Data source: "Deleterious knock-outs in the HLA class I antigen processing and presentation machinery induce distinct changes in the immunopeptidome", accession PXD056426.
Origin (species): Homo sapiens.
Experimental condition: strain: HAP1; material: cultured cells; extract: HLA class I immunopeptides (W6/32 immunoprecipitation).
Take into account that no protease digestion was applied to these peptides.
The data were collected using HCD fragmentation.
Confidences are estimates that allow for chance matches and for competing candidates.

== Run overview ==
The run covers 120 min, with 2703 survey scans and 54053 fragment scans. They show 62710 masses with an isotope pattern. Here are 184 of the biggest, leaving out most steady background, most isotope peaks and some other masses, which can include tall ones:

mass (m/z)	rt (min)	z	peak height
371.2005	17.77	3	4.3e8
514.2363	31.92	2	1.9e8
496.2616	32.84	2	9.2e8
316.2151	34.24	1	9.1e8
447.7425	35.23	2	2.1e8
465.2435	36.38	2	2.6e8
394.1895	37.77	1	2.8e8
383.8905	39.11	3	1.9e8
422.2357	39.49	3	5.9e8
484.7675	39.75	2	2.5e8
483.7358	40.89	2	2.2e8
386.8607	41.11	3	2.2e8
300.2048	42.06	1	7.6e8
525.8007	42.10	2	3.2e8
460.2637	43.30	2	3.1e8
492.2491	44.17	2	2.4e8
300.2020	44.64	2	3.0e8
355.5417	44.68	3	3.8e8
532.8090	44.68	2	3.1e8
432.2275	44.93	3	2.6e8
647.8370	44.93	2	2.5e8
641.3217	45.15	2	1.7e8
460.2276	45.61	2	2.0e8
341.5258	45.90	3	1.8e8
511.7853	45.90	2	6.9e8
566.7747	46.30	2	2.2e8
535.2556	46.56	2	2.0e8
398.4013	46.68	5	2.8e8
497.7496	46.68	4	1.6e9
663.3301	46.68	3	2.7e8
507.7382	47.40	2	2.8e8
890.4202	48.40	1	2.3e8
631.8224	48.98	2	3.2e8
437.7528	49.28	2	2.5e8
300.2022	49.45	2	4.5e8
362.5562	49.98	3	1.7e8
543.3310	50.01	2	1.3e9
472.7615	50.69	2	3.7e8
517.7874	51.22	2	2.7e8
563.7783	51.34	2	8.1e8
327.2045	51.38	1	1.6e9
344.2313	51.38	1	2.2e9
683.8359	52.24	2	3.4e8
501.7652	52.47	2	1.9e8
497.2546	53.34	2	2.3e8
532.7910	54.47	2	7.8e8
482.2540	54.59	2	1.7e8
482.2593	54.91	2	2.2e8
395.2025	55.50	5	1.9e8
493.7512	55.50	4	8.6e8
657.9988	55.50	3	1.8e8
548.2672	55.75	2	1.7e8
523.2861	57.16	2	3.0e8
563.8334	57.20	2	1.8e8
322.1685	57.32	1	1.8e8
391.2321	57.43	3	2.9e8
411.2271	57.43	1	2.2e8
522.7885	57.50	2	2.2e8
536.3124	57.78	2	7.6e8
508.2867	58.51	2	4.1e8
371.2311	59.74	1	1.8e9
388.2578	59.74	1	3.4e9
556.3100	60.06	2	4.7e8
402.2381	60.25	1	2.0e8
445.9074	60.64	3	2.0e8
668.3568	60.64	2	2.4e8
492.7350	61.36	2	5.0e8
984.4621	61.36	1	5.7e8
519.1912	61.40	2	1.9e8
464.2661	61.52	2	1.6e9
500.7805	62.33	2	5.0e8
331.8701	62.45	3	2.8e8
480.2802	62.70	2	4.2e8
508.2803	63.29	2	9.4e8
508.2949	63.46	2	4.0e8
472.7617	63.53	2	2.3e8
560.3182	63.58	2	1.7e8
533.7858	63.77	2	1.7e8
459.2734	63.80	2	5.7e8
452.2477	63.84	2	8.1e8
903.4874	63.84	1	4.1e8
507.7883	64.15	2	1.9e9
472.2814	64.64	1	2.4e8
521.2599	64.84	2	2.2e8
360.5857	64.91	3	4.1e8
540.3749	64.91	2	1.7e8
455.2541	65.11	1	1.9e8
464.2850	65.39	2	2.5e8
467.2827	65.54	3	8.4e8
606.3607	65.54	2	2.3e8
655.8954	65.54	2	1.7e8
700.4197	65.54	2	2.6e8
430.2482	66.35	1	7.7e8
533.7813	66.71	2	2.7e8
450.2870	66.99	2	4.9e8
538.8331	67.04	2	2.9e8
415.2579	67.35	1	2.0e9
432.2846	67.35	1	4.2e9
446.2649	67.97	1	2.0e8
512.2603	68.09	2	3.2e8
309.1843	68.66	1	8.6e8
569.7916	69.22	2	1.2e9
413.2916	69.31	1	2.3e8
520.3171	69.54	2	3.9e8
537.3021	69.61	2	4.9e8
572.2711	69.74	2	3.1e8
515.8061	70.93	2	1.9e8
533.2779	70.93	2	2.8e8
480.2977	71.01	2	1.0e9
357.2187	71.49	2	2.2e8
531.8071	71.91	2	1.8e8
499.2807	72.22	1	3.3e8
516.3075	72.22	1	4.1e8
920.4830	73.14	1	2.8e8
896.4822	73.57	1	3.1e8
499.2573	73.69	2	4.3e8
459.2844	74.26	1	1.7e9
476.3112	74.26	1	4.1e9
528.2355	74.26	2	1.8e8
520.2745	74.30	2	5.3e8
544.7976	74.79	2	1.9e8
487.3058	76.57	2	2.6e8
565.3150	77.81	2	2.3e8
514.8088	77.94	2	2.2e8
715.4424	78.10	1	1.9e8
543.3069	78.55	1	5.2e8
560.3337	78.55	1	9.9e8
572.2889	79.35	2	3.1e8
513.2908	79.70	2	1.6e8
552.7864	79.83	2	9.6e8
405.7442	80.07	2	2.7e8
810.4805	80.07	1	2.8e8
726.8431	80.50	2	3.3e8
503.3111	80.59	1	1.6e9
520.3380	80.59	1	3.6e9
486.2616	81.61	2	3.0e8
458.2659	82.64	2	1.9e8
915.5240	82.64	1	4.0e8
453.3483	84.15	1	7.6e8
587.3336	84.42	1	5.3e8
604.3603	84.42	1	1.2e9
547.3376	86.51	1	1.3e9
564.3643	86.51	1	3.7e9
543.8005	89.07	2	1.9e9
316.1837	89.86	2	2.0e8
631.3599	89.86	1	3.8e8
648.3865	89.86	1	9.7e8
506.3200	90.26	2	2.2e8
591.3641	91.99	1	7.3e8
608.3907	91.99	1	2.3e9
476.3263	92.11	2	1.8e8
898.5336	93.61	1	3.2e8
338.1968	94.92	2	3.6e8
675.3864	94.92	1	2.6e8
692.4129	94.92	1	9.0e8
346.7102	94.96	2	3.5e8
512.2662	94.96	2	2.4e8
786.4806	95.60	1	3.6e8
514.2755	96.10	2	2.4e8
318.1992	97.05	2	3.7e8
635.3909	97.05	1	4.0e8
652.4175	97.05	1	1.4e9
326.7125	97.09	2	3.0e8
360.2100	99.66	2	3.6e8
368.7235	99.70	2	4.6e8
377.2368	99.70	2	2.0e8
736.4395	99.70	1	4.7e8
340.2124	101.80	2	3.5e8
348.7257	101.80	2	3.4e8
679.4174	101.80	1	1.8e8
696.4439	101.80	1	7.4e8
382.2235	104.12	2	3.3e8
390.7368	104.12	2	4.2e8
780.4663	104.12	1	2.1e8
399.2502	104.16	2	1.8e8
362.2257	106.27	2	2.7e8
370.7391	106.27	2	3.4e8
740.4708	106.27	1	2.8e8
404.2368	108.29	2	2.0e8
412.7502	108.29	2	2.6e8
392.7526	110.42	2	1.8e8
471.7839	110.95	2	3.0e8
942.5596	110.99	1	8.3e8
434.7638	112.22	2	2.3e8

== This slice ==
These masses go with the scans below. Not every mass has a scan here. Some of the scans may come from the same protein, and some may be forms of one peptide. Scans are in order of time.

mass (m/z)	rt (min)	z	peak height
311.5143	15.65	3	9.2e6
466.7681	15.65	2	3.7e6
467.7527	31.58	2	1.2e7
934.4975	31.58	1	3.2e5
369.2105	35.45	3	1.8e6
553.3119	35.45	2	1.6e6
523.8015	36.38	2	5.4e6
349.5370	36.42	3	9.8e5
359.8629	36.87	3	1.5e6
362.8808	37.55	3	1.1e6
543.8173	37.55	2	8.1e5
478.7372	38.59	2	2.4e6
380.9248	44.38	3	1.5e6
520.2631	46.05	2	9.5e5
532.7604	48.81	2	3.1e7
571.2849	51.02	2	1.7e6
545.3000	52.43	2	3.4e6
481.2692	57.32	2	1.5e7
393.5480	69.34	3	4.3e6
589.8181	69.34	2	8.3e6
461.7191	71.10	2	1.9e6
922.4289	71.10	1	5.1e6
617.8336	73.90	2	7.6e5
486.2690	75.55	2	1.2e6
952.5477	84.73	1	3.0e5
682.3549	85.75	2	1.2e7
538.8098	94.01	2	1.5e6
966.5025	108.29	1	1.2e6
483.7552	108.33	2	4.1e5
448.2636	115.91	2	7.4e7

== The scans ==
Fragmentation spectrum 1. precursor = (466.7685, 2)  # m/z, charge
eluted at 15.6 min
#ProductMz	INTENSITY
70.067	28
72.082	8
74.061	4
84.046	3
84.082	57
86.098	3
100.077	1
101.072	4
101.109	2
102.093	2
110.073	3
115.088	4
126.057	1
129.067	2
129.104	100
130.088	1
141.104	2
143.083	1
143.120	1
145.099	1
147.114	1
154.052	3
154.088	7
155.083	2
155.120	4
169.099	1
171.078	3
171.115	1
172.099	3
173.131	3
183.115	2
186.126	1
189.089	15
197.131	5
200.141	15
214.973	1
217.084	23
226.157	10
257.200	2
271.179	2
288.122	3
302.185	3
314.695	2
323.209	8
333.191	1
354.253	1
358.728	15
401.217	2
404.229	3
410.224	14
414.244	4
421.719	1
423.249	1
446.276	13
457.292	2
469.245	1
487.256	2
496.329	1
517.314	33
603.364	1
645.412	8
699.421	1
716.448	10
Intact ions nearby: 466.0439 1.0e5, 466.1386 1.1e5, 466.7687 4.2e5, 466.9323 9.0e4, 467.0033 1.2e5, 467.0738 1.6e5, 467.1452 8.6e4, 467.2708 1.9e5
Annotation: imm(T) (74.061), imm(E-H2O) (84.046), imm(K-NH3) (84.082), imm(L/I) (86.098), imm(K) (101.109), a2 (189.089), b2 (217.084), y2-NH3 (271.179), b3 (288.122), y6-NH3²⁺ (314.695), y6²⁺ (323.209), y7²⁺ (358.728), b8²⁺ (401.217), y8-H2O²⁺ (414.244), y8²⁺ (423.249), y4 (446.276), b5-H2O (469.245), b5 (487.256), y5 (517.314), y6 (645.412), y7-NH3 (699.421), y7 (716.448)
Proposed sequence: SEAKAGTRL (secure, 99%)

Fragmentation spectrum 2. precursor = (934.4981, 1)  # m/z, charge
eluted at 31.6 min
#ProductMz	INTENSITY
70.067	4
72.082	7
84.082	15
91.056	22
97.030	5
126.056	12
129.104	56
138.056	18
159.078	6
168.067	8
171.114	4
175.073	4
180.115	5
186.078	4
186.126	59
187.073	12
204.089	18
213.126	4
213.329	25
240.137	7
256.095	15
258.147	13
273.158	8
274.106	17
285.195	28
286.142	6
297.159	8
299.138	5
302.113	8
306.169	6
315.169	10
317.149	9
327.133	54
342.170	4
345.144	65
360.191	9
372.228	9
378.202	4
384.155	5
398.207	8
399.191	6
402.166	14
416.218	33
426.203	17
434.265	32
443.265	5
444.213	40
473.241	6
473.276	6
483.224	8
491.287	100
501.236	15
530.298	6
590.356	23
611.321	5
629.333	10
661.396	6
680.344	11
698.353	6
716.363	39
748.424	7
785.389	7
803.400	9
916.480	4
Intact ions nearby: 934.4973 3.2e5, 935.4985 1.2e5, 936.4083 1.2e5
Annotation: imm(V) (72.082), imm(K-NH3) (84.082), a2 (159.078), int(AV) (171.114), int(SS) (175.073), int(GK) (186.126), b2 (187.073), int(SAV-H2O) (240.137), int(SAV) (258.147), int(GKS) (273.158), b3 (274.106), int(VGK) (285.195), y3 (306.169), int(SAVG) (315.169), a4 (317.149), b4 (345.144), int(GKSS) (360.191), int(VGKS) (372.228), a5 (416.218), b5-H2O (426.203), y4 (434.265), b5 (444.213), a6 (473.241), y5-H2O (473.276), b6-H2O (483.224), y5 (491.287), b6 (501.236), y6 (590.356), b7-H2O (611.321), b7 (629.333), y7 (661.396), b8-H2O (698.353), b8 (716.363), y8 (748.424), b9-H2O (785.389), b9 (803.400), parent-H2O (916.480)
Proposed sequence: GESAVGKSSL (secure, 99%)

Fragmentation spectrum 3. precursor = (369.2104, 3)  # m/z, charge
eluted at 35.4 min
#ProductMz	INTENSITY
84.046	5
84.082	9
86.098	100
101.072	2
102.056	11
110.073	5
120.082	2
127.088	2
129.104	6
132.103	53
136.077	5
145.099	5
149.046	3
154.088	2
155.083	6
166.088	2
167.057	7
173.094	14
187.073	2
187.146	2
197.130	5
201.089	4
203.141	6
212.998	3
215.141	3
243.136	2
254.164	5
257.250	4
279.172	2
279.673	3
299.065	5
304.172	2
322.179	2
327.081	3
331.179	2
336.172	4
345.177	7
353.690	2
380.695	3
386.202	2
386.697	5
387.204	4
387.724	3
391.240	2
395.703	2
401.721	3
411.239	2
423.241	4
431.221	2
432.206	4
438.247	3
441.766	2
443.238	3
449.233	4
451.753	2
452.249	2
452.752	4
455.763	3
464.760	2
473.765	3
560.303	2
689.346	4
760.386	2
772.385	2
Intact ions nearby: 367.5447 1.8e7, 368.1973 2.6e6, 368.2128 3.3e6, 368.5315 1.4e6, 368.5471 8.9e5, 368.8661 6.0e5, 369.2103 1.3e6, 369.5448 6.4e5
Annotation: imm(E-H2O) (84.046), imm(K-NH3) (84.082), imm(L/I) (86.098), imm(Q) (101.072), imm(E) (102.056), y1 (132.103), int(TA-CO) (145.099), int(TA-H2O) (155.083), int(TA) (173.094), int(IT-CO) (187.146), int(IT-H2O) (197.130), y2 (203.141), int(IT) (215.141), int(EI) (243.136), b5-H2O²⁺ (336.172), b5²⁺ (345.177), int(QKE) (386.202), b6²⁺ (401.721), b3 (432.206), b7-H2O²⁺ (443.238), b7²⁺ (452.249), b4 (560.303), b5 (689.346)
Proposed sequence: RM(+15.99)QKEITAL (secure, 99%)

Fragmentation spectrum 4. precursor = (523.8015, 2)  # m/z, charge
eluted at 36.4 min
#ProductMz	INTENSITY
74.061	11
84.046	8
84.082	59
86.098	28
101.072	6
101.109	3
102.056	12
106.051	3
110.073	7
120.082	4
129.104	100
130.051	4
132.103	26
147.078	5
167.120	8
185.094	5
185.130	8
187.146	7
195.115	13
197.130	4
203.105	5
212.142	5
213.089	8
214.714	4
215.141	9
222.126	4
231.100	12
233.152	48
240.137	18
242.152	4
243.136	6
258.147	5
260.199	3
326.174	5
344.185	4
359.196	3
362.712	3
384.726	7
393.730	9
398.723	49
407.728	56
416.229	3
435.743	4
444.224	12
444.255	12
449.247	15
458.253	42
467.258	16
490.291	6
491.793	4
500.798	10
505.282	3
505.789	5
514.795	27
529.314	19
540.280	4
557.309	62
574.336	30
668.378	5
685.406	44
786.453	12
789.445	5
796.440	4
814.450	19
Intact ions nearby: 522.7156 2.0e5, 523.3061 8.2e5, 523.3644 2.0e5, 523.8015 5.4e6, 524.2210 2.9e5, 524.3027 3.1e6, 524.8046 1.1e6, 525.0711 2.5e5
Annotation: imm(T) (74.061), imm(E-H2O) (84.046), imm(K-NH3) (84.082), imm(L/I) (86.098), imm(K) (101.109), imm(E) (102.056), y1 (132.103), int(AL) (185.130), int(ET-CO) (203.105), int(ET-H2O) (213.089), y2-H2O (215.141), int(ET) (231.100), y2 (233.152), int(KE-H2O) (240.137), int(KE) (258.147), y3-H2O (344.185), int(KET) (359.196), b7-H2O²⁺ (398.723), b7²⁺ (407.728), a4 (416.229), b4 (444.224), b8-H2O²⁺ (449.247), b8²⁺ (458.253), y4 (490.291), parent-H2O²⁺ (514.795), a5 (529.314), b5-NH3 (540.280), b5 (557.309), b6-NH3 (668.378), b6 (685.406), a7 (786.453), b7-H2O (796.440), b7 (814.450)
Proposed sequence: RESALKETL (secure, 99%)

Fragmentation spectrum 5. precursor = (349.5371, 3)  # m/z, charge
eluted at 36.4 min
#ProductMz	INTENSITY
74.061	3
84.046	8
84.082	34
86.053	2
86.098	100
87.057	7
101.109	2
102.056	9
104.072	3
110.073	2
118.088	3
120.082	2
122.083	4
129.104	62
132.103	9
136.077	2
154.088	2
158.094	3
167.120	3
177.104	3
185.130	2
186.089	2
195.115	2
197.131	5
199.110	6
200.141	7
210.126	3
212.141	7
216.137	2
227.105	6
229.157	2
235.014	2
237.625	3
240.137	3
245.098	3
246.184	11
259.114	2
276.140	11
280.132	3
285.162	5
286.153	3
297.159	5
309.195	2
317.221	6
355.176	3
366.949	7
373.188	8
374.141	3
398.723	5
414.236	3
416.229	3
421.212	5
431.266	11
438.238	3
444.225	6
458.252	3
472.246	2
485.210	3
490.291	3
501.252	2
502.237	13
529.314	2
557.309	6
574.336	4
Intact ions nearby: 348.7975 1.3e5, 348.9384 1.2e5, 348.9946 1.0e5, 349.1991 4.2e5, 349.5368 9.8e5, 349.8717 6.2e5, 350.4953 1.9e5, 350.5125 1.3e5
The same neutral mass as scan 4, in a different charge state and at about the same time. The peaks in common include that scan's b4, b5, b8²⁺, y1 and y4.
Annotation: imm(T) (74.061), imm(E-H2O) (84.046), imm(K-NH3) (84.082), imm(L/I) (86.098), imm(K) (101.109), imm(E) (102.056), y1 (132.103), b2 (286.153), b3-H2O (355.176), b3 (373.188), b7-H2O²⁺ (398.723), a4 (416.229), b4 (444.225), b8²⁺ (458.252), y4 (490.291), a5 (529.314), b5 (557.309)
Proposed sequence: RESALKETL (secure, 99%)

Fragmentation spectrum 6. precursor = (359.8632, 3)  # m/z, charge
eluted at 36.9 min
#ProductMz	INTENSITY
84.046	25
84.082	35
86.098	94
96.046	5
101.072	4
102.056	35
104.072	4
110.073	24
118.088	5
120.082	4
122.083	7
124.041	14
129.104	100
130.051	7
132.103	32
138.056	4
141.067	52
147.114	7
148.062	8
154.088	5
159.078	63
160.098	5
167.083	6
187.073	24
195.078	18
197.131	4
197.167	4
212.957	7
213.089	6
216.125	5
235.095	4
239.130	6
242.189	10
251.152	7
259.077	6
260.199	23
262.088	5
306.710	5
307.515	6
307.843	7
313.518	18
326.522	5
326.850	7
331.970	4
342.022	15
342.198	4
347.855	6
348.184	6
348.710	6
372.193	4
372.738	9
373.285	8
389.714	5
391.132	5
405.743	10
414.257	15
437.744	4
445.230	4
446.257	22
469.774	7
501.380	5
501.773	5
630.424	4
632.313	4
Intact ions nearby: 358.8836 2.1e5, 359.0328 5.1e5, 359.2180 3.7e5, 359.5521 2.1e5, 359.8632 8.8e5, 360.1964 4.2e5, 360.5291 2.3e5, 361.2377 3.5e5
Annotation: imm(E-H2O) (84.046), imm(K-NH3) (84.082), imm(L/I) (86.098), imm(E) (102.056), y1 (132.103), a2 (159.078), b2 (187.073), y2-H2O (242.189), y2 (260.199), y5-H2O²⁺ (306.710), int(NEK) (372.193), y6²⁺ (372.738), y3 (373.285), int(EM(+15.99)N) (391.132), y7-CH4SO²⁺ (414.257), y7-NH3²⁺ (437.744), y7²⁺ (446.257), y4 (501.380), y8-H2O²⁺ (501.773), y5 (630.424)
Proposed sequence: GEM(+15.99)NEKIKL (secure, 99%)

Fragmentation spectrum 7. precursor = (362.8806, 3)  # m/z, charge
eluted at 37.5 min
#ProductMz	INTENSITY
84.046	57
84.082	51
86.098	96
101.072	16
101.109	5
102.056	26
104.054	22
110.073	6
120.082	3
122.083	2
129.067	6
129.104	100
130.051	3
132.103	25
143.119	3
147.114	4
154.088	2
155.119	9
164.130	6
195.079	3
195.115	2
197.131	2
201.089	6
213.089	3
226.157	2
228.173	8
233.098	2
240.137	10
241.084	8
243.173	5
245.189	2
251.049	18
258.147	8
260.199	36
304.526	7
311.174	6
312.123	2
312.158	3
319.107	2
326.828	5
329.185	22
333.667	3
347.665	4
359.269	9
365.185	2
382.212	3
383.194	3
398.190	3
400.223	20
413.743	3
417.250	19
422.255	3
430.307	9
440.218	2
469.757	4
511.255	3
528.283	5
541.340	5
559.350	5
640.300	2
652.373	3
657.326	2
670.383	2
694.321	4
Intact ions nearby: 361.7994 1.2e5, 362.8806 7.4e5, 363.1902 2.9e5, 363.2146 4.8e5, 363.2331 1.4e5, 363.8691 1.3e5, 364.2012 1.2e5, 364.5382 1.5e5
Annotation: imm(E-H2O) (84.046), imm(K-NH3) (84.082), imm(L/I) (86.098), imm(Q) (101.072), a1 (101.109), imm(E) (102.056), y1 (132.103), b2-H2O (240.137), y2-NH3 (243.173), b2 (258.147), y2 (260.199), b3-H2O (311.174), b3-NH3 (312.158), b3 (329.185), y3 (359.269), b4-H2O (382.212), b4-NH3 (383.194), b4 (400.223), y4 (430.307), b9-NH3²⁺ (469.757), b5-NH3 (511.255), b5 (528.283), y5-H2O (541.340), y5 (559.350), b6-NH3 (640.300), b6 (657.326), y6-NH3 (670.383)
Proposed sequence: KEAAQEAVKL (secure, 99%)

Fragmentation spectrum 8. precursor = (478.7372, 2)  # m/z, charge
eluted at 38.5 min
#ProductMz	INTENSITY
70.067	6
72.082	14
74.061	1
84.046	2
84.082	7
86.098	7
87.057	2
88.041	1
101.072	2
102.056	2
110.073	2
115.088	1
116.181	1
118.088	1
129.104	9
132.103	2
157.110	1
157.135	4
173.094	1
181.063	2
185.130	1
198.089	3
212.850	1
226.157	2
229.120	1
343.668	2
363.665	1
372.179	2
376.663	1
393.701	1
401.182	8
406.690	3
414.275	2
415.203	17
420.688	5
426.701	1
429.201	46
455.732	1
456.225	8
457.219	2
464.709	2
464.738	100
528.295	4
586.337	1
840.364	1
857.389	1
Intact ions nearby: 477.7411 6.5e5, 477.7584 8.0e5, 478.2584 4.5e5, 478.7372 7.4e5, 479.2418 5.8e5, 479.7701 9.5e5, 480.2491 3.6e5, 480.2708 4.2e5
Annotation: imm(P) (70.067), imm(V) (72.082), imm(E-H2O) (84.046), imm(L/I) (86.098), imm(D) (88.041), imm(E) (102.056), y1 (118.088), y2-H2O (229.120), y4 (415.203)
Proposed sequence: SEPLDPAEV (favoured, 65%)

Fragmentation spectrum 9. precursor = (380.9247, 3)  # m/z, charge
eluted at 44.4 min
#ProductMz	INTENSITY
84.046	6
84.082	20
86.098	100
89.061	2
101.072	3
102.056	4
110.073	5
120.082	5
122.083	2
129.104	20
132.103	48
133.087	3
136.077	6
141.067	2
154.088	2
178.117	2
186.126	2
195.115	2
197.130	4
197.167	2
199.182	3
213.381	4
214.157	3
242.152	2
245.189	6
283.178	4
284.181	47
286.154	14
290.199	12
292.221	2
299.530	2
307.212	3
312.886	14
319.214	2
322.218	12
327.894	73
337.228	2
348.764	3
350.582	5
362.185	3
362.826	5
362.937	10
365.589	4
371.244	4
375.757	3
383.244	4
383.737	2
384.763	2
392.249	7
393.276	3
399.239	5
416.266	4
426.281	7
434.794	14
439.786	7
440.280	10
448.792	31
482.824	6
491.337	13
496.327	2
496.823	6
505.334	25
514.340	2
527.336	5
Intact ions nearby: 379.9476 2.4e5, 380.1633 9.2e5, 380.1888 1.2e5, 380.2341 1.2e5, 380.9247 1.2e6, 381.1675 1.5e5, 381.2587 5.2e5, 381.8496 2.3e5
Annotation: imm(E-H2O) (84.046), imm(K-NH3) (84.082), imm(L/I) (86.098), imm(Q) (101.072), imm(E) (102.056), y1 (132.103), int(QL-CO) (214.157), int(QL) (242.152), y2 (245.189), b2 (286.154), b5-H2O²⁺ (319.214), a3 (371.244), b6-H2O²⁺ (383.244), b6-NH3²⁺ (383.737), b6²⁺ (392.249), b3 (399.239), b7-H2O²⁺ (439.786), b7-NH3²⁺ (440.280), b7²⁺ (448.792), b8-H2O²⁺ (496.327), b8-NH3²⁺ (496.823), b8²⁺ (505.334), b4 (527.336)
Proposed sequence: REIKKQLLL (secure, 99%)

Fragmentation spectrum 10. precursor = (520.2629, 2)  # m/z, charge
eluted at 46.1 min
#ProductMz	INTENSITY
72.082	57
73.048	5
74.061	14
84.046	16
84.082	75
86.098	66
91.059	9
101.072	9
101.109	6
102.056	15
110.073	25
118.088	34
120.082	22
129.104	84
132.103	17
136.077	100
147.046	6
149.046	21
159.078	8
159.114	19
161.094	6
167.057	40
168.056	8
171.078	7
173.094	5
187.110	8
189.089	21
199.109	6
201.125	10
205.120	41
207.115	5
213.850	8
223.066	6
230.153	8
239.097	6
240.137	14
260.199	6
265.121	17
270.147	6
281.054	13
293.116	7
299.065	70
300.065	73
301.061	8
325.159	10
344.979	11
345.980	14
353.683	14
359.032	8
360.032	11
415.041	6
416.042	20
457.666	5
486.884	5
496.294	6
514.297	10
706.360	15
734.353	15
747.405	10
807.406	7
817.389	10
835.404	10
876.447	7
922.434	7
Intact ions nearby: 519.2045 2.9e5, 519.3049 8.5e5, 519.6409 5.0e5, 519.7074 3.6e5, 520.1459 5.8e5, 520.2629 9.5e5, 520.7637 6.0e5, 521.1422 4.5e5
Annotation: imm(V) (72.082), imm(T) (74.061), imm(E-H2O) (84.046), imm(L/I) (86.098), imm(E) (102.056), y1 (118.088), imm(Y) (136.077), y2-H2O (187.110), y2 (205.120), a2 (265.121), b2 (293.116), a6 (706.360), b6 (734.353), y7 (747.405), a7 (807.406), b7-H2O (817.389), b7 (835.404), y8 (876.447), b8 (922.434)
Proposed sequence: YEDRGITSV (secure, 99%)

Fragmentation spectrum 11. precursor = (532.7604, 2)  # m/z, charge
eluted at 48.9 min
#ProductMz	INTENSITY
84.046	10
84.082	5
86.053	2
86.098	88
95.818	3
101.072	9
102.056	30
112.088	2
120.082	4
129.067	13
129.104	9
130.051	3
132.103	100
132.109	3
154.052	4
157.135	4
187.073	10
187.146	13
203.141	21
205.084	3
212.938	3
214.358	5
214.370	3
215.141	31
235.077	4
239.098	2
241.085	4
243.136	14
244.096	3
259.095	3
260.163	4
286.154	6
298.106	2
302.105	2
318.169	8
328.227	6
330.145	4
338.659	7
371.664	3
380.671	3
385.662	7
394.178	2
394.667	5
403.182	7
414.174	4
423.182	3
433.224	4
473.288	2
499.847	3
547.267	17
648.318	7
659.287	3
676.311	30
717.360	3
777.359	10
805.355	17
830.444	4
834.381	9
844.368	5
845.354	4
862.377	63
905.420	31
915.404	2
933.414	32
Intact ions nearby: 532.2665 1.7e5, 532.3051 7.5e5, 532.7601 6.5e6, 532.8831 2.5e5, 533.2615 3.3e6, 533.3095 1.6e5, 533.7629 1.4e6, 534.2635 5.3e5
Annotation: imm(E-H2O) (84.046), imm(L/I) (86.098), int(GA-CO) (101.072), imm(E) (102.056), imm(R-NH3) (112.088), imm(F) (120.082), int(GA) (129.067), y1 (132.103), int(EG) (187.073), y2 (203.141), int(EE-H2O) (241.085), int(NE) (244.096), int(EE) (259.095), y3 (260.163), b2 (286.154), b5-NH3²⁺ (330.145), b5²⁺ (338.659), b6-H2O²⁺ (394.178), b6-NH3²⁺ (394.667), b6²⁺ (403.182), b7-NH3²⁺ (423.182), b3 (433.224), b4 (547.267), a5 (648.318), b5-NH3 (659.287), b5 (676.311), a6 (777.359), b6 (805.355), a7 (834.381), b7-H2O (844.368), b7-NH3 (845.354), b7 (862.377), a8 (905.420), b8-H2O (915.404), b8 (933.414)
Proposed sequence: REFNEEGAL (secure, 99%)

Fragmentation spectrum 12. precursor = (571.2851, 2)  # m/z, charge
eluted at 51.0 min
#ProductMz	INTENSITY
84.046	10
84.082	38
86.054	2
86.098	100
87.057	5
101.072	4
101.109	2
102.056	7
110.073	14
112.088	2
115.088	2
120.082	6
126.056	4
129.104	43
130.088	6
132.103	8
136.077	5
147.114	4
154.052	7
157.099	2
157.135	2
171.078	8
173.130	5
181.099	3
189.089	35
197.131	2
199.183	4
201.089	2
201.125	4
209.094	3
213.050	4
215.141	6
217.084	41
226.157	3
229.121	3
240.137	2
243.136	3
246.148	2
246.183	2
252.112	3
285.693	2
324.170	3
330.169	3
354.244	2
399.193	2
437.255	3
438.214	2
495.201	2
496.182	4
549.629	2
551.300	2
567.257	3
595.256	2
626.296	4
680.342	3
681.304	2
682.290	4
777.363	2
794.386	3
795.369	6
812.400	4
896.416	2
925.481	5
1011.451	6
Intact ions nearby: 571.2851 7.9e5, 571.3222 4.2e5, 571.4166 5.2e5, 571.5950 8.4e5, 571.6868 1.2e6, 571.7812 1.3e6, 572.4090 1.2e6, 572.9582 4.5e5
Annotation: imm(E-H2O) (84.046), imm(L/I) (86.098), imm(N) (87.057), imm(E) (102.056), imm(H) (110.073), y1 (132.103), int(LS-CO) (173.130), a2 (189.089), int(LS) (201.125), int(EL-CO) (215.141), b2 (217.084), y2-NH3 (229.121), int(EL) (243.136), y2 (246.148), int(HN) (252.112), int(SVH) (324.170), b3 (330.169), b4-H2O (399.193), int(LSVH) (437.255), int(SVHN) (438.214), int(HNEN) (495.201), y5 (626.296), y7-H2O (794.386), y7-NH3 (795.369), y7 (812.400), b8 (896.416), y8 (925.481)
Proposed sequence: SELSVHNENL (secure, 99%)

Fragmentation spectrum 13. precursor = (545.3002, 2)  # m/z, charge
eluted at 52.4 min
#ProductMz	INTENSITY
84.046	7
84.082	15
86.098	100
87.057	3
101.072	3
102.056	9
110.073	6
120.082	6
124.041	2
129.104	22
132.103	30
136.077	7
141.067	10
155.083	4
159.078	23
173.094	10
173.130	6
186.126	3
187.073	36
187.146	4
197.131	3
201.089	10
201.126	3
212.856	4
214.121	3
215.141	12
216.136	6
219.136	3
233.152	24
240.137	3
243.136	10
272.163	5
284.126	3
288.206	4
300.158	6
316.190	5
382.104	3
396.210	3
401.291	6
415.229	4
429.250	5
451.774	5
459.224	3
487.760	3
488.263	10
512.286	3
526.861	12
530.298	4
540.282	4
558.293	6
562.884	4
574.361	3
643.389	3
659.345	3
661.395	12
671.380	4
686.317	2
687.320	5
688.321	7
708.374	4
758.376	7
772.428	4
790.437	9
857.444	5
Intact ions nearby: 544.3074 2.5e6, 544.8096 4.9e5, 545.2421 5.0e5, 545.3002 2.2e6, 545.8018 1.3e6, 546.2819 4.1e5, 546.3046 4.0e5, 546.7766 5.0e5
Annotation: imm(E-H2O) (84.046), imm(K-NH3) (84.082), imm(L/I) (86.098), imm(E) (102.056), y1 (132.103), a2 (173.094), b2 (201.089), y2-H2O (243.136), a3 (272.163), b3 (300.158), b8²⁺ (415.229), y5 (574.361), y6-H2O (643.389), y6 (661.395), b7 (772.428), y7 (790.437)
Proposed sequence: AEVESKKGEL (secure, 99%)

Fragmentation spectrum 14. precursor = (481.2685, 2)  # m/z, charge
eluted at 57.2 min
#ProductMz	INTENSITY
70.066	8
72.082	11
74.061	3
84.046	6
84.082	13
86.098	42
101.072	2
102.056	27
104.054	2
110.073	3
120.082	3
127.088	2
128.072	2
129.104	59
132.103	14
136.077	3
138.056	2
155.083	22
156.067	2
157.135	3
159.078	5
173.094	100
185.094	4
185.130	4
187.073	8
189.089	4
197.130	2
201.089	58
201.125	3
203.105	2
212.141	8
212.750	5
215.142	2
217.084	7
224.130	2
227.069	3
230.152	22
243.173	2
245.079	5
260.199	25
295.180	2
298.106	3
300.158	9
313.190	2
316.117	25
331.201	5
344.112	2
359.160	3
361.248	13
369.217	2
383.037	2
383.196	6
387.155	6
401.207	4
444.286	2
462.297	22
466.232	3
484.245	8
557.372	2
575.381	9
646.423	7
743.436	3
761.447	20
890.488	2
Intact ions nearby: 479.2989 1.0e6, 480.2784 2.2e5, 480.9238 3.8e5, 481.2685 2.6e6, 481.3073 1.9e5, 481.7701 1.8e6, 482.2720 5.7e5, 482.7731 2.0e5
Annotation: imm(T) (74.061), imm(E-H2O) (84.046), imm(K-NH3) (84.082), imm(L/I) (86.098), imm(E) (102.056), y1 (132.103), int(AL-CO) (157.135), int(DA-CO) (159.078), a2 (173.094), int(TT-H2O) (185.094), int(AL) (185.130), int(DA) (187.073), int(LT-H2O) (197.130), b2 (201.089), int(TT) (203.105), int(TK-H2O) (212.141), int(LT) (215.142), int(ED-CO) (217.084), int(ED-H2O) (227.069), int(TK) (230.152), y2-NH3 (243.173), int(ED) (245.079), y2 (260.199), b3-H2O (298.106), int(DAL) (300.158), int(TTK-H2O) (313.190), b3 (316.117), int(TTK) (331.201), a4 (359.160), y3 (361.248), b4 (387.155), int(DALT) (401.207), y4-H2O (444.286), y4 (462.297), y5-H2O (557.372), y5 (575.381), y6 (646.423), y7-H2O (743.436), y7 (761.447), y8 (890.488)
Proposed sequence: AEDALTTKL (secure, 99%)

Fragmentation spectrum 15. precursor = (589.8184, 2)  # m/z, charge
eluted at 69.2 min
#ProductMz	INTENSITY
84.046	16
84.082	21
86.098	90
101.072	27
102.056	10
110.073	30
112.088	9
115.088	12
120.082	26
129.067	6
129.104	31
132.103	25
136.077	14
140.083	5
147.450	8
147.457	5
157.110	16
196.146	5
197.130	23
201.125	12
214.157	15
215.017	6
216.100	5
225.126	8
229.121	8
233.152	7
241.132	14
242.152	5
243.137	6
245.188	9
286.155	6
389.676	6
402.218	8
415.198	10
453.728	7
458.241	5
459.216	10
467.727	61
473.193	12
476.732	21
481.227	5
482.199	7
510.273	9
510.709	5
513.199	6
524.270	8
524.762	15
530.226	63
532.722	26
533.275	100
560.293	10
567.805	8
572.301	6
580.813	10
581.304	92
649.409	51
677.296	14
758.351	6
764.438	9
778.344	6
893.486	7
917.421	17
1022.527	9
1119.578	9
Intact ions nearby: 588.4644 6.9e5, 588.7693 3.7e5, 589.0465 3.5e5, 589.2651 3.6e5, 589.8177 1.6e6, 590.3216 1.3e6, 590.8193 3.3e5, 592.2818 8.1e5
Annotation: imm(E-H2O) (84.046), imm(L/I) (86.098), imm(E) (102.056), imm(R-NH3) (112.088), imm(F) (120.082), y1 (132.103), y2 (245.188), b2 (286.155), b6²⁺ (389.676), b3 (415.198), b7-NH3²⁺ (459.216), b7²⁺ (467.727), b4-NH3 (513.199), b8²⁺ (524.270), b4 (530.226), parent-H2O²⁺ (580.813), parent-NH3²⁺ (581.304), y5 (649.409), b5 (677.296), y6 (764.438), b6 (778.344), y7 (893.486), b7-NH3 (917.421), y8 (1022.527)
Proposed sequence: REEDFTRIL (secure, 99%)

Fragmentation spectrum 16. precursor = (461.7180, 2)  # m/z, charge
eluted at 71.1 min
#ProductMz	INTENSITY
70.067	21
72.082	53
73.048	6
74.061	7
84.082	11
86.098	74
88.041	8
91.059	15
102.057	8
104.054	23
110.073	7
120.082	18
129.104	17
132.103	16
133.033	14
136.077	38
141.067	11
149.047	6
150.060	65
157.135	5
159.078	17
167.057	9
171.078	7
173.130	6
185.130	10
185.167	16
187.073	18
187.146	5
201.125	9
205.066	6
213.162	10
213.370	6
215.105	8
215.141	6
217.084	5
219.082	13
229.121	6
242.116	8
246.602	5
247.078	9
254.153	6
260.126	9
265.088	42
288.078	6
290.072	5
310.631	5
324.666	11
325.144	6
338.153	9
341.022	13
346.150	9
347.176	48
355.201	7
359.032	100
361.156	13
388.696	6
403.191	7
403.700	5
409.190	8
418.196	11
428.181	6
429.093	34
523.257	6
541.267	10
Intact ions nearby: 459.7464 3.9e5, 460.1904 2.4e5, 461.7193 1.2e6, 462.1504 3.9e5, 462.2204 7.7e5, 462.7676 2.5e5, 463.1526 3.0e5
Annotation: imm(V) (72.082), imm(T) (74.061), imm(L/I) (86.098), imm(D) (88.041), imm(E) (102.057), imm(M) (104.054), y1 (150.060), a2 (159.078), b2 (187.073), y2-H2O (247.078), a3 (260.126), y2 (265.088), y3-H2O (346.150), b5-H2O (428.181), b6-H2O (541.267)
Proposed sequence: GETGTLVDM (probable, 90%)

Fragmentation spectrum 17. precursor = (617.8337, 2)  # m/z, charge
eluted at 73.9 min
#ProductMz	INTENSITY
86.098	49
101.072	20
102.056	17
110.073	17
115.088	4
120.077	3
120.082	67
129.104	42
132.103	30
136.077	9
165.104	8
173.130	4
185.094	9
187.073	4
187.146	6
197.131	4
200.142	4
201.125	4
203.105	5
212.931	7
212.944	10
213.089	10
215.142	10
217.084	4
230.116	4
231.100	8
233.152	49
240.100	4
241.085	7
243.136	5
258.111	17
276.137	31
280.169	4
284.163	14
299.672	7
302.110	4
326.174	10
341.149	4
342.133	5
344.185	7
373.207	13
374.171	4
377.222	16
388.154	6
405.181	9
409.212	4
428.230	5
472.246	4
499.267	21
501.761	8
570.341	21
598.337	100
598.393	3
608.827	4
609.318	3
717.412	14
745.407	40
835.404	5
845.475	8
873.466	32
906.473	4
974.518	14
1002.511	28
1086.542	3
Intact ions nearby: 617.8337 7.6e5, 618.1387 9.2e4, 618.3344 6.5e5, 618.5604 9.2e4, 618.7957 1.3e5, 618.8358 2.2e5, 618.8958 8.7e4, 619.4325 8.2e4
Annotation: imm(L/I) (86.098), imm(Q) (101.072), imm(E) (102.056), imm(F) (120.082), y1 (132.103), int(ET-CO) (203.105), int(ET-H2O) (213.089), y2-H2O (215.142), int(QE-CO) (230.116), int(ET) (231.100), y2 (233.152), int(QE-H2O) (240.100), int(QE) (258.111), int(FQ) (276.137), b6²⁺ (299.672), y3-H2O (344.185), b7²⁺ (373.207), int(FQE) (405.181), b4 (428.230), y4-H2O (472.246), b5 (499.267), b9²⁺ (501.761), a6 (570.341), b6 (598.337), parent-H2O²⁺ (608.827), parent-NH3²⁺ (609.318), a7 (717.412), b7 (745.407), a8 (845.475), b8 (873.466), a9 (974.518), b9 (1002.511), b10-NH3 (1086.542)
Proposed sequence: REAAAVFQETL (secure, 99%)

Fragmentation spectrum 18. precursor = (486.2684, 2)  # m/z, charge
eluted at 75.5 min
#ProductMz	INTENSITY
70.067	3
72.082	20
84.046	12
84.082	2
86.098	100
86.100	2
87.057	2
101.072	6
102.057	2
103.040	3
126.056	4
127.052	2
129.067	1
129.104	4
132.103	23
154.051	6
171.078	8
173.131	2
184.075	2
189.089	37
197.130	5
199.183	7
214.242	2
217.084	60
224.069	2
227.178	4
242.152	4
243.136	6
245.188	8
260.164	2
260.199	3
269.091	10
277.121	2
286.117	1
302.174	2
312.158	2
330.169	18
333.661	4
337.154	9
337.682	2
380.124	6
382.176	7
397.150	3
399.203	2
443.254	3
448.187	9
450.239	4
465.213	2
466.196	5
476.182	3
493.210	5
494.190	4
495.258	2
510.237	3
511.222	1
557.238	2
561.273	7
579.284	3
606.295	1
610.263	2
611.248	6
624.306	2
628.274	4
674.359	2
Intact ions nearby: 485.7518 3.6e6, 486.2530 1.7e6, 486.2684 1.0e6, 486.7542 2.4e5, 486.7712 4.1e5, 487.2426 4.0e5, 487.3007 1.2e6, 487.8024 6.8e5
Annotation: imm(V) (72.082), imm(E-H2O) (84.046), imm(L/I) (86.098), imm(N) (87.057), a1 (101.072), imm(E) (102.057), y1 (132.103), y2-H2O (227.178), y2 (245.188), b5 (557.238), b6-H2O (610.263), b6-NH3 (611.248), b6 (628.274)
Proposed sequence: QENANAVLL (secure, 98%)

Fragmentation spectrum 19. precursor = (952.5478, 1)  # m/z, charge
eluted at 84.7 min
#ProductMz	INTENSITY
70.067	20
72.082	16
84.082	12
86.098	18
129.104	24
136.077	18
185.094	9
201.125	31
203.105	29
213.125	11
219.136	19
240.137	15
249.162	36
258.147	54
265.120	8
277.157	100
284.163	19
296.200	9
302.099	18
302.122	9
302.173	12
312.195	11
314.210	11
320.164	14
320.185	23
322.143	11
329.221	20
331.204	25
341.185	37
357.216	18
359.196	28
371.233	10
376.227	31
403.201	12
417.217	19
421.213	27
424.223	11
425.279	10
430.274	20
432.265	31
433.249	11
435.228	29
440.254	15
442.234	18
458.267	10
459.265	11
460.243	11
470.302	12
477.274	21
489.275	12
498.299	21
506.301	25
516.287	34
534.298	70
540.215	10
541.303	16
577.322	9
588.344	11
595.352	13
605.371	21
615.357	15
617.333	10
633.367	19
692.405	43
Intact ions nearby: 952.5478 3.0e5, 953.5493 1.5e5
Annotation: imm(V) (72.082), imm(L/I) (86.098), imm(Y) (136.077), y2-H2O (201.125), y2 (219.136), int(VTG-H2O) (240.137), a2 (249.162), int(VTG) (258.147), b2 (277.157), int(LVT-H2O) (296.200), y3-H2O (302.173), int(LVT) (314.210), y3 (320.185), int(VTGV) (357.216), int(TGVT) (359.196), int(LVTG) (371.233), b3 (376.227), y5-H2O (458.267), b4-H2O (459.265), b4 (477.274), a5 (506.301), b5-H2O (516.287), b5 (534.298), y6 (577.322), a6 (605.371), b6-H2O (615.357), b6 (633.367)
Proposed sequence: YLVTGVTTV (secure, 99%)

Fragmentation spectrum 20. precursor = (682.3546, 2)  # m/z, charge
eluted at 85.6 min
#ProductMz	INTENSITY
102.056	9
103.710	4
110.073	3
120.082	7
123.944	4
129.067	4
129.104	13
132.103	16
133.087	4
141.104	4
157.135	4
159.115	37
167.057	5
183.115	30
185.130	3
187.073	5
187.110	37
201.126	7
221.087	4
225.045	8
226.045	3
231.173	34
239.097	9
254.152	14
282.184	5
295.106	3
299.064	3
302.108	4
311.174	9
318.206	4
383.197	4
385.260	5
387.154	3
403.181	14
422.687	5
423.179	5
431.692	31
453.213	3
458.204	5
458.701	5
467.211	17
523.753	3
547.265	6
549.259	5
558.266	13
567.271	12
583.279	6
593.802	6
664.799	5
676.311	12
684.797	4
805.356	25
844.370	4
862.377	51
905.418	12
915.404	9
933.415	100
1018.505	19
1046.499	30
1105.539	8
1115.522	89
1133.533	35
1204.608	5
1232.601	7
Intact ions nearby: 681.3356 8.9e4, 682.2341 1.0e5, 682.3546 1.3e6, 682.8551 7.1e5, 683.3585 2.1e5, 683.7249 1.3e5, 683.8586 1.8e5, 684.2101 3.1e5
Compared with scan 11, the neutral mass is about 299.19 Da heavier. The peaks in common include that scan's b4, b5, b6, b6²⁺, b7, b8 and y1.
Annotation: imm(E) (102.056), imm(F) (120.082), int(GA) (129.067), y1 (132.103), int(AL-CO) (157.135), int(SV-CO) (159.115), int(LS-H2O) (183.115), int(AL) (185.130), int(EG) (187.073), int(SV) (187.110), int(LS) (201.126), y2 (231.173), y3 (318.206), int(EEGA) (387.154), b6²⁺ (403.181), b7-H2O²⁺ (422.687), b7-NH3²⁺ (423.179), b7²⁺ (431.692), b8-H2O²⁺ (458.204), b8-NH3²⁺ (458.701), b8²⁺ (467.211), b9²⁺ (523.753), b4 (547.265), b10-H2O²⁺ (558.266), b10²⁺ (567.271), b5 (676.311), b6 (805.356), b7-H2O (844.370), b7 (862.377), a8 (905.418), b8-H2O (915.404), b8 (933.415), a9 (1018.505), b9 (1046.499), a10 (1105.539), b10-H2O (1115.522), b10 (1133.533), a11 (1204.608), b11 (1232.601)
Proposed sequence: REFNEEGALSVL (secure, 99%)

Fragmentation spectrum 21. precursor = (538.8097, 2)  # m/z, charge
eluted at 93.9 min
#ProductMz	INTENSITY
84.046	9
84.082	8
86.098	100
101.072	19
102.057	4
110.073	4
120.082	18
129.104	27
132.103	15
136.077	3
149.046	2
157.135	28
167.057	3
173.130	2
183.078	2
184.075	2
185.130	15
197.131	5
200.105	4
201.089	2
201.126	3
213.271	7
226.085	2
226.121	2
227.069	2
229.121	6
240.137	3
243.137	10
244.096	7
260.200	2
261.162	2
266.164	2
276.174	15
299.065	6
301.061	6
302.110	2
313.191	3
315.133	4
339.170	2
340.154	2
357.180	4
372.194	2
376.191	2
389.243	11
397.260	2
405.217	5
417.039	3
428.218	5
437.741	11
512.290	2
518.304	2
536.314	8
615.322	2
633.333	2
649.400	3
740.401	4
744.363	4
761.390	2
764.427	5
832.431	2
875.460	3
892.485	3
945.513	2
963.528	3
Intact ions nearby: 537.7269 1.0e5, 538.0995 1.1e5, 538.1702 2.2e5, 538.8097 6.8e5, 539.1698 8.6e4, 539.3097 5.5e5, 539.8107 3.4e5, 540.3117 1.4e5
Annotation: imm(E-H2O) (84.046), imm(K-NH3) (84.082), imm(L/I) (86.098), imm(Q) (101.072), imm(E) (102.057), imm(F) (120.082), y1 (132.103), a2 (157.135), b2 (185.130), int(AQ) (200.105), int(DI-CO) (201.126), int(DI) (229.121), y2-H2O (243.137), int(QD) (244.096), int(IF) (261.162), int(FK) (276.174), b3 (313.191), int(AQD) (315.133), int(QDI) (357.180), int(DIF) (376.191), y3 (389.243), int(FKE) (405.217), b4 (428.218), y7-H2O²⁺ (437.741), y4-H2O (518.304), y4 (536.314), y5 (649.400), y6 (764.427), y7-NH3 (875.460), y7 (892.485), b8 (945.513), y8 (963.528)
Proposed sequence: LAQDIFKEL (secure, 99%)

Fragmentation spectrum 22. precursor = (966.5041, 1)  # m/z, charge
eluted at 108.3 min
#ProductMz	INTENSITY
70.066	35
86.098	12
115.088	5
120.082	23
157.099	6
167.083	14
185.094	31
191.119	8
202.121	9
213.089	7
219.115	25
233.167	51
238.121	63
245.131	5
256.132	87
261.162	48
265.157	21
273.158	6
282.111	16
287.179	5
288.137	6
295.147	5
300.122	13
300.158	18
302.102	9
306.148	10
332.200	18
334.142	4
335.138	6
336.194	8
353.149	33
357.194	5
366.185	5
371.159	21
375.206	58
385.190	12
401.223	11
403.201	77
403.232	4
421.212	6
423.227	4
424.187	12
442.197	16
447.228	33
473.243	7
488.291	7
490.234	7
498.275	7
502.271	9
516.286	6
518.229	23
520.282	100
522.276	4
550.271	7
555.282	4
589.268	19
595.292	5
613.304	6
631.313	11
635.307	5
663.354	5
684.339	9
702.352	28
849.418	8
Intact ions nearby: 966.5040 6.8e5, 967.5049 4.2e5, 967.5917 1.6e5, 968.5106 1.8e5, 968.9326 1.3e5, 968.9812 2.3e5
Annotation: imm(P) (70.066), imm(L/I) (86.098), imm(F) (120.082), a2 (233.167), int(PSA-H2O) (238.121), int(PSA) (256.132), b2 (261.162), y2 (265.157), int(DPS-H2O) (282.111), int(SAF-H2O) (288.137), int(DPS) (300.122), int(LAD) (300.158), int(SAF) (306.148), b3 (332.200), y3 (336.194), int(ADPS) (371.159), int(PSAF) (403.201), y4 (423.227), b4 (447.228), y5-H2O (502.271), y5 (520.282), b6-H2O (613.304), b6 (631.313), y6 (635.307), b7-H2O (684.339), b7 (702.352), b8 (849.418)
Proposed sequence: FLADPSAFV (secure, 99%)

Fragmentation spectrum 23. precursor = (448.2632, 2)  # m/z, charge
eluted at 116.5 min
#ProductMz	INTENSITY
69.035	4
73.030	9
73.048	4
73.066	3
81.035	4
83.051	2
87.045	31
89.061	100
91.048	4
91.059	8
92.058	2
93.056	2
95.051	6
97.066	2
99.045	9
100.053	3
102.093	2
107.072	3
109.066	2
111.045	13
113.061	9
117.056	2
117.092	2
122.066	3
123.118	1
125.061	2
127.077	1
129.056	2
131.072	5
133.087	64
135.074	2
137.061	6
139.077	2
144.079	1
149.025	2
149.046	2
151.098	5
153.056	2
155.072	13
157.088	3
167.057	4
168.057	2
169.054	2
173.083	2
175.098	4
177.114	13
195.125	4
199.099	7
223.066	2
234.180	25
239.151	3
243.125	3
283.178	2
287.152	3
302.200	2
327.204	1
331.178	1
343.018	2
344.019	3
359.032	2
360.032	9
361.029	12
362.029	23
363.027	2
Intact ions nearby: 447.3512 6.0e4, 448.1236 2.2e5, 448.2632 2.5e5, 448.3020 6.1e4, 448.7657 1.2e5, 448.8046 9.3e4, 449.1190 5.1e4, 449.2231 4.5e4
Annotation: none made
Proposed sequence: none found

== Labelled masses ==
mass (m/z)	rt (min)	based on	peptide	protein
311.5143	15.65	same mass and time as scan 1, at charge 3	SEAKAGTRL	BAZ1A
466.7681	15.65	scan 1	SEAKAGTRL	BAZ1A
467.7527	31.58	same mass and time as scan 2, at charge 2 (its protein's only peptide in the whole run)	GESAVGKSSL	RAB5A (or a close relative) (rests on one peptide)
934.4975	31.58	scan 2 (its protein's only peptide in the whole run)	GESAVGKSSL	RAB5A (or a close relative) (rests on one peptide)
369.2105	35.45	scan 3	RM(+15.99)QKEITAL	ACTG1 (or a close relative)
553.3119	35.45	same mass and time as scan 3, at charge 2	RM(+15.99)QKEITAL	ACTG1 (or a close relative)
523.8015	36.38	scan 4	RESALKETL	BAZ1A
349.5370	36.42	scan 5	RESALKETL	BAZ1A
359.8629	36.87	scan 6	GEM(+15.99)NEKIKL	TBC1D8
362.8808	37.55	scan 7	KEAAQEAVKL	HNRNPR (or a close relative)
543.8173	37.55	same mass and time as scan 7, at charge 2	KEAAQEAVKL	HNRNPR (or a close relative)
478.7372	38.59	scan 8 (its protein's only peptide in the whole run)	SEPLDPAEV (uncertain)	SCRN1, if the peptide is right (rests on one peptide)
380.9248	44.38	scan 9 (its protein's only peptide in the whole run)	REIKKQLLL	CDC23 (rests on one peptide)
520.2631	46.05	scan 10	YEDRGITSV	CRYM
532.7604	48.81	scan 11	REFNEEGAL	HNRNPR
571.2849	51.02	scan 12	SELSVHNENL	SYNE1
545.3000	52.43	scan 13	AEVESKKGEL	SYNE1
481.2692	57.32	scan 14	AEDALTTKL	CRYM
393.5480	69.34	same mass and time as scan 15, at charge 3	REEDFTRIL	CCT3
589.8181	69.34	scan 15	REEDFTRIL	CCT3
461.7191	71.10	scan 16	GETGTLVDM	CCT3
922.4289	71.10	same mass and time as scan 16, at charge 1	GETGTLVDM	CCT3
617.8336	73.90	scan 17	REAAAVFQETL	TTC31
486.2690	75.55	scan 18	QENANAVLL	PNMA2
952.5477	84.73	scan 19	YLVTGVTTV	UQCRFS1 (or a close relative)
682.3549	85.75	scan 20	REFNEEGALSVL	HNRNPR
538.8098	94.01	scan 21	LAQDIFKEL	IPO9
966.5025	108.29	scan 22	FLADPSAFV	RPLP0P6 (or a close relative)
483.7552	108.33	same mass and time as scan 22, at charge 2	FLADPSAFV	RPLP0P6 (or a close relative)
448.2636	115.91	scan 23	no label	-

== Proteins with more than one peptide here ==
- Scans 1, 4 and 5: 2 peptides of Bromodomain adjacent to zinc finger domain protein 1A (BAZ1A, Q9NRL2). These scans cover residues 914-922 and 1514-1522 of its 1556 residues.
- Scans 7, 11 and 20: 3 peptides of Heterogeneous nuclear ribonucleoprotein R (HNRNPR, O43390). These scans cover residues 69-80 and 216-225 of its 633 residues. 1 of the peptides could also come from a close relative.
- Scans 10 and 14: 2 peptides of Ketimine reductase mu-crystallin (CRYM, Q14894). These scans cover residues 68-76 and 80-88 of its 314 residues.
- Scans 12 and 13: 2 peptides of Nesprin-1 (SYNE1, Q8NF91). These scans cover residues 1811-1820 and 6141-6150 of its 8797 residues.
- Scans 15 and 16: 2 peptides of T-complex protein 1 subunit gamma (CCT3, P49368). These scans cover residues 260-268 and 482-490 of its 545 residues.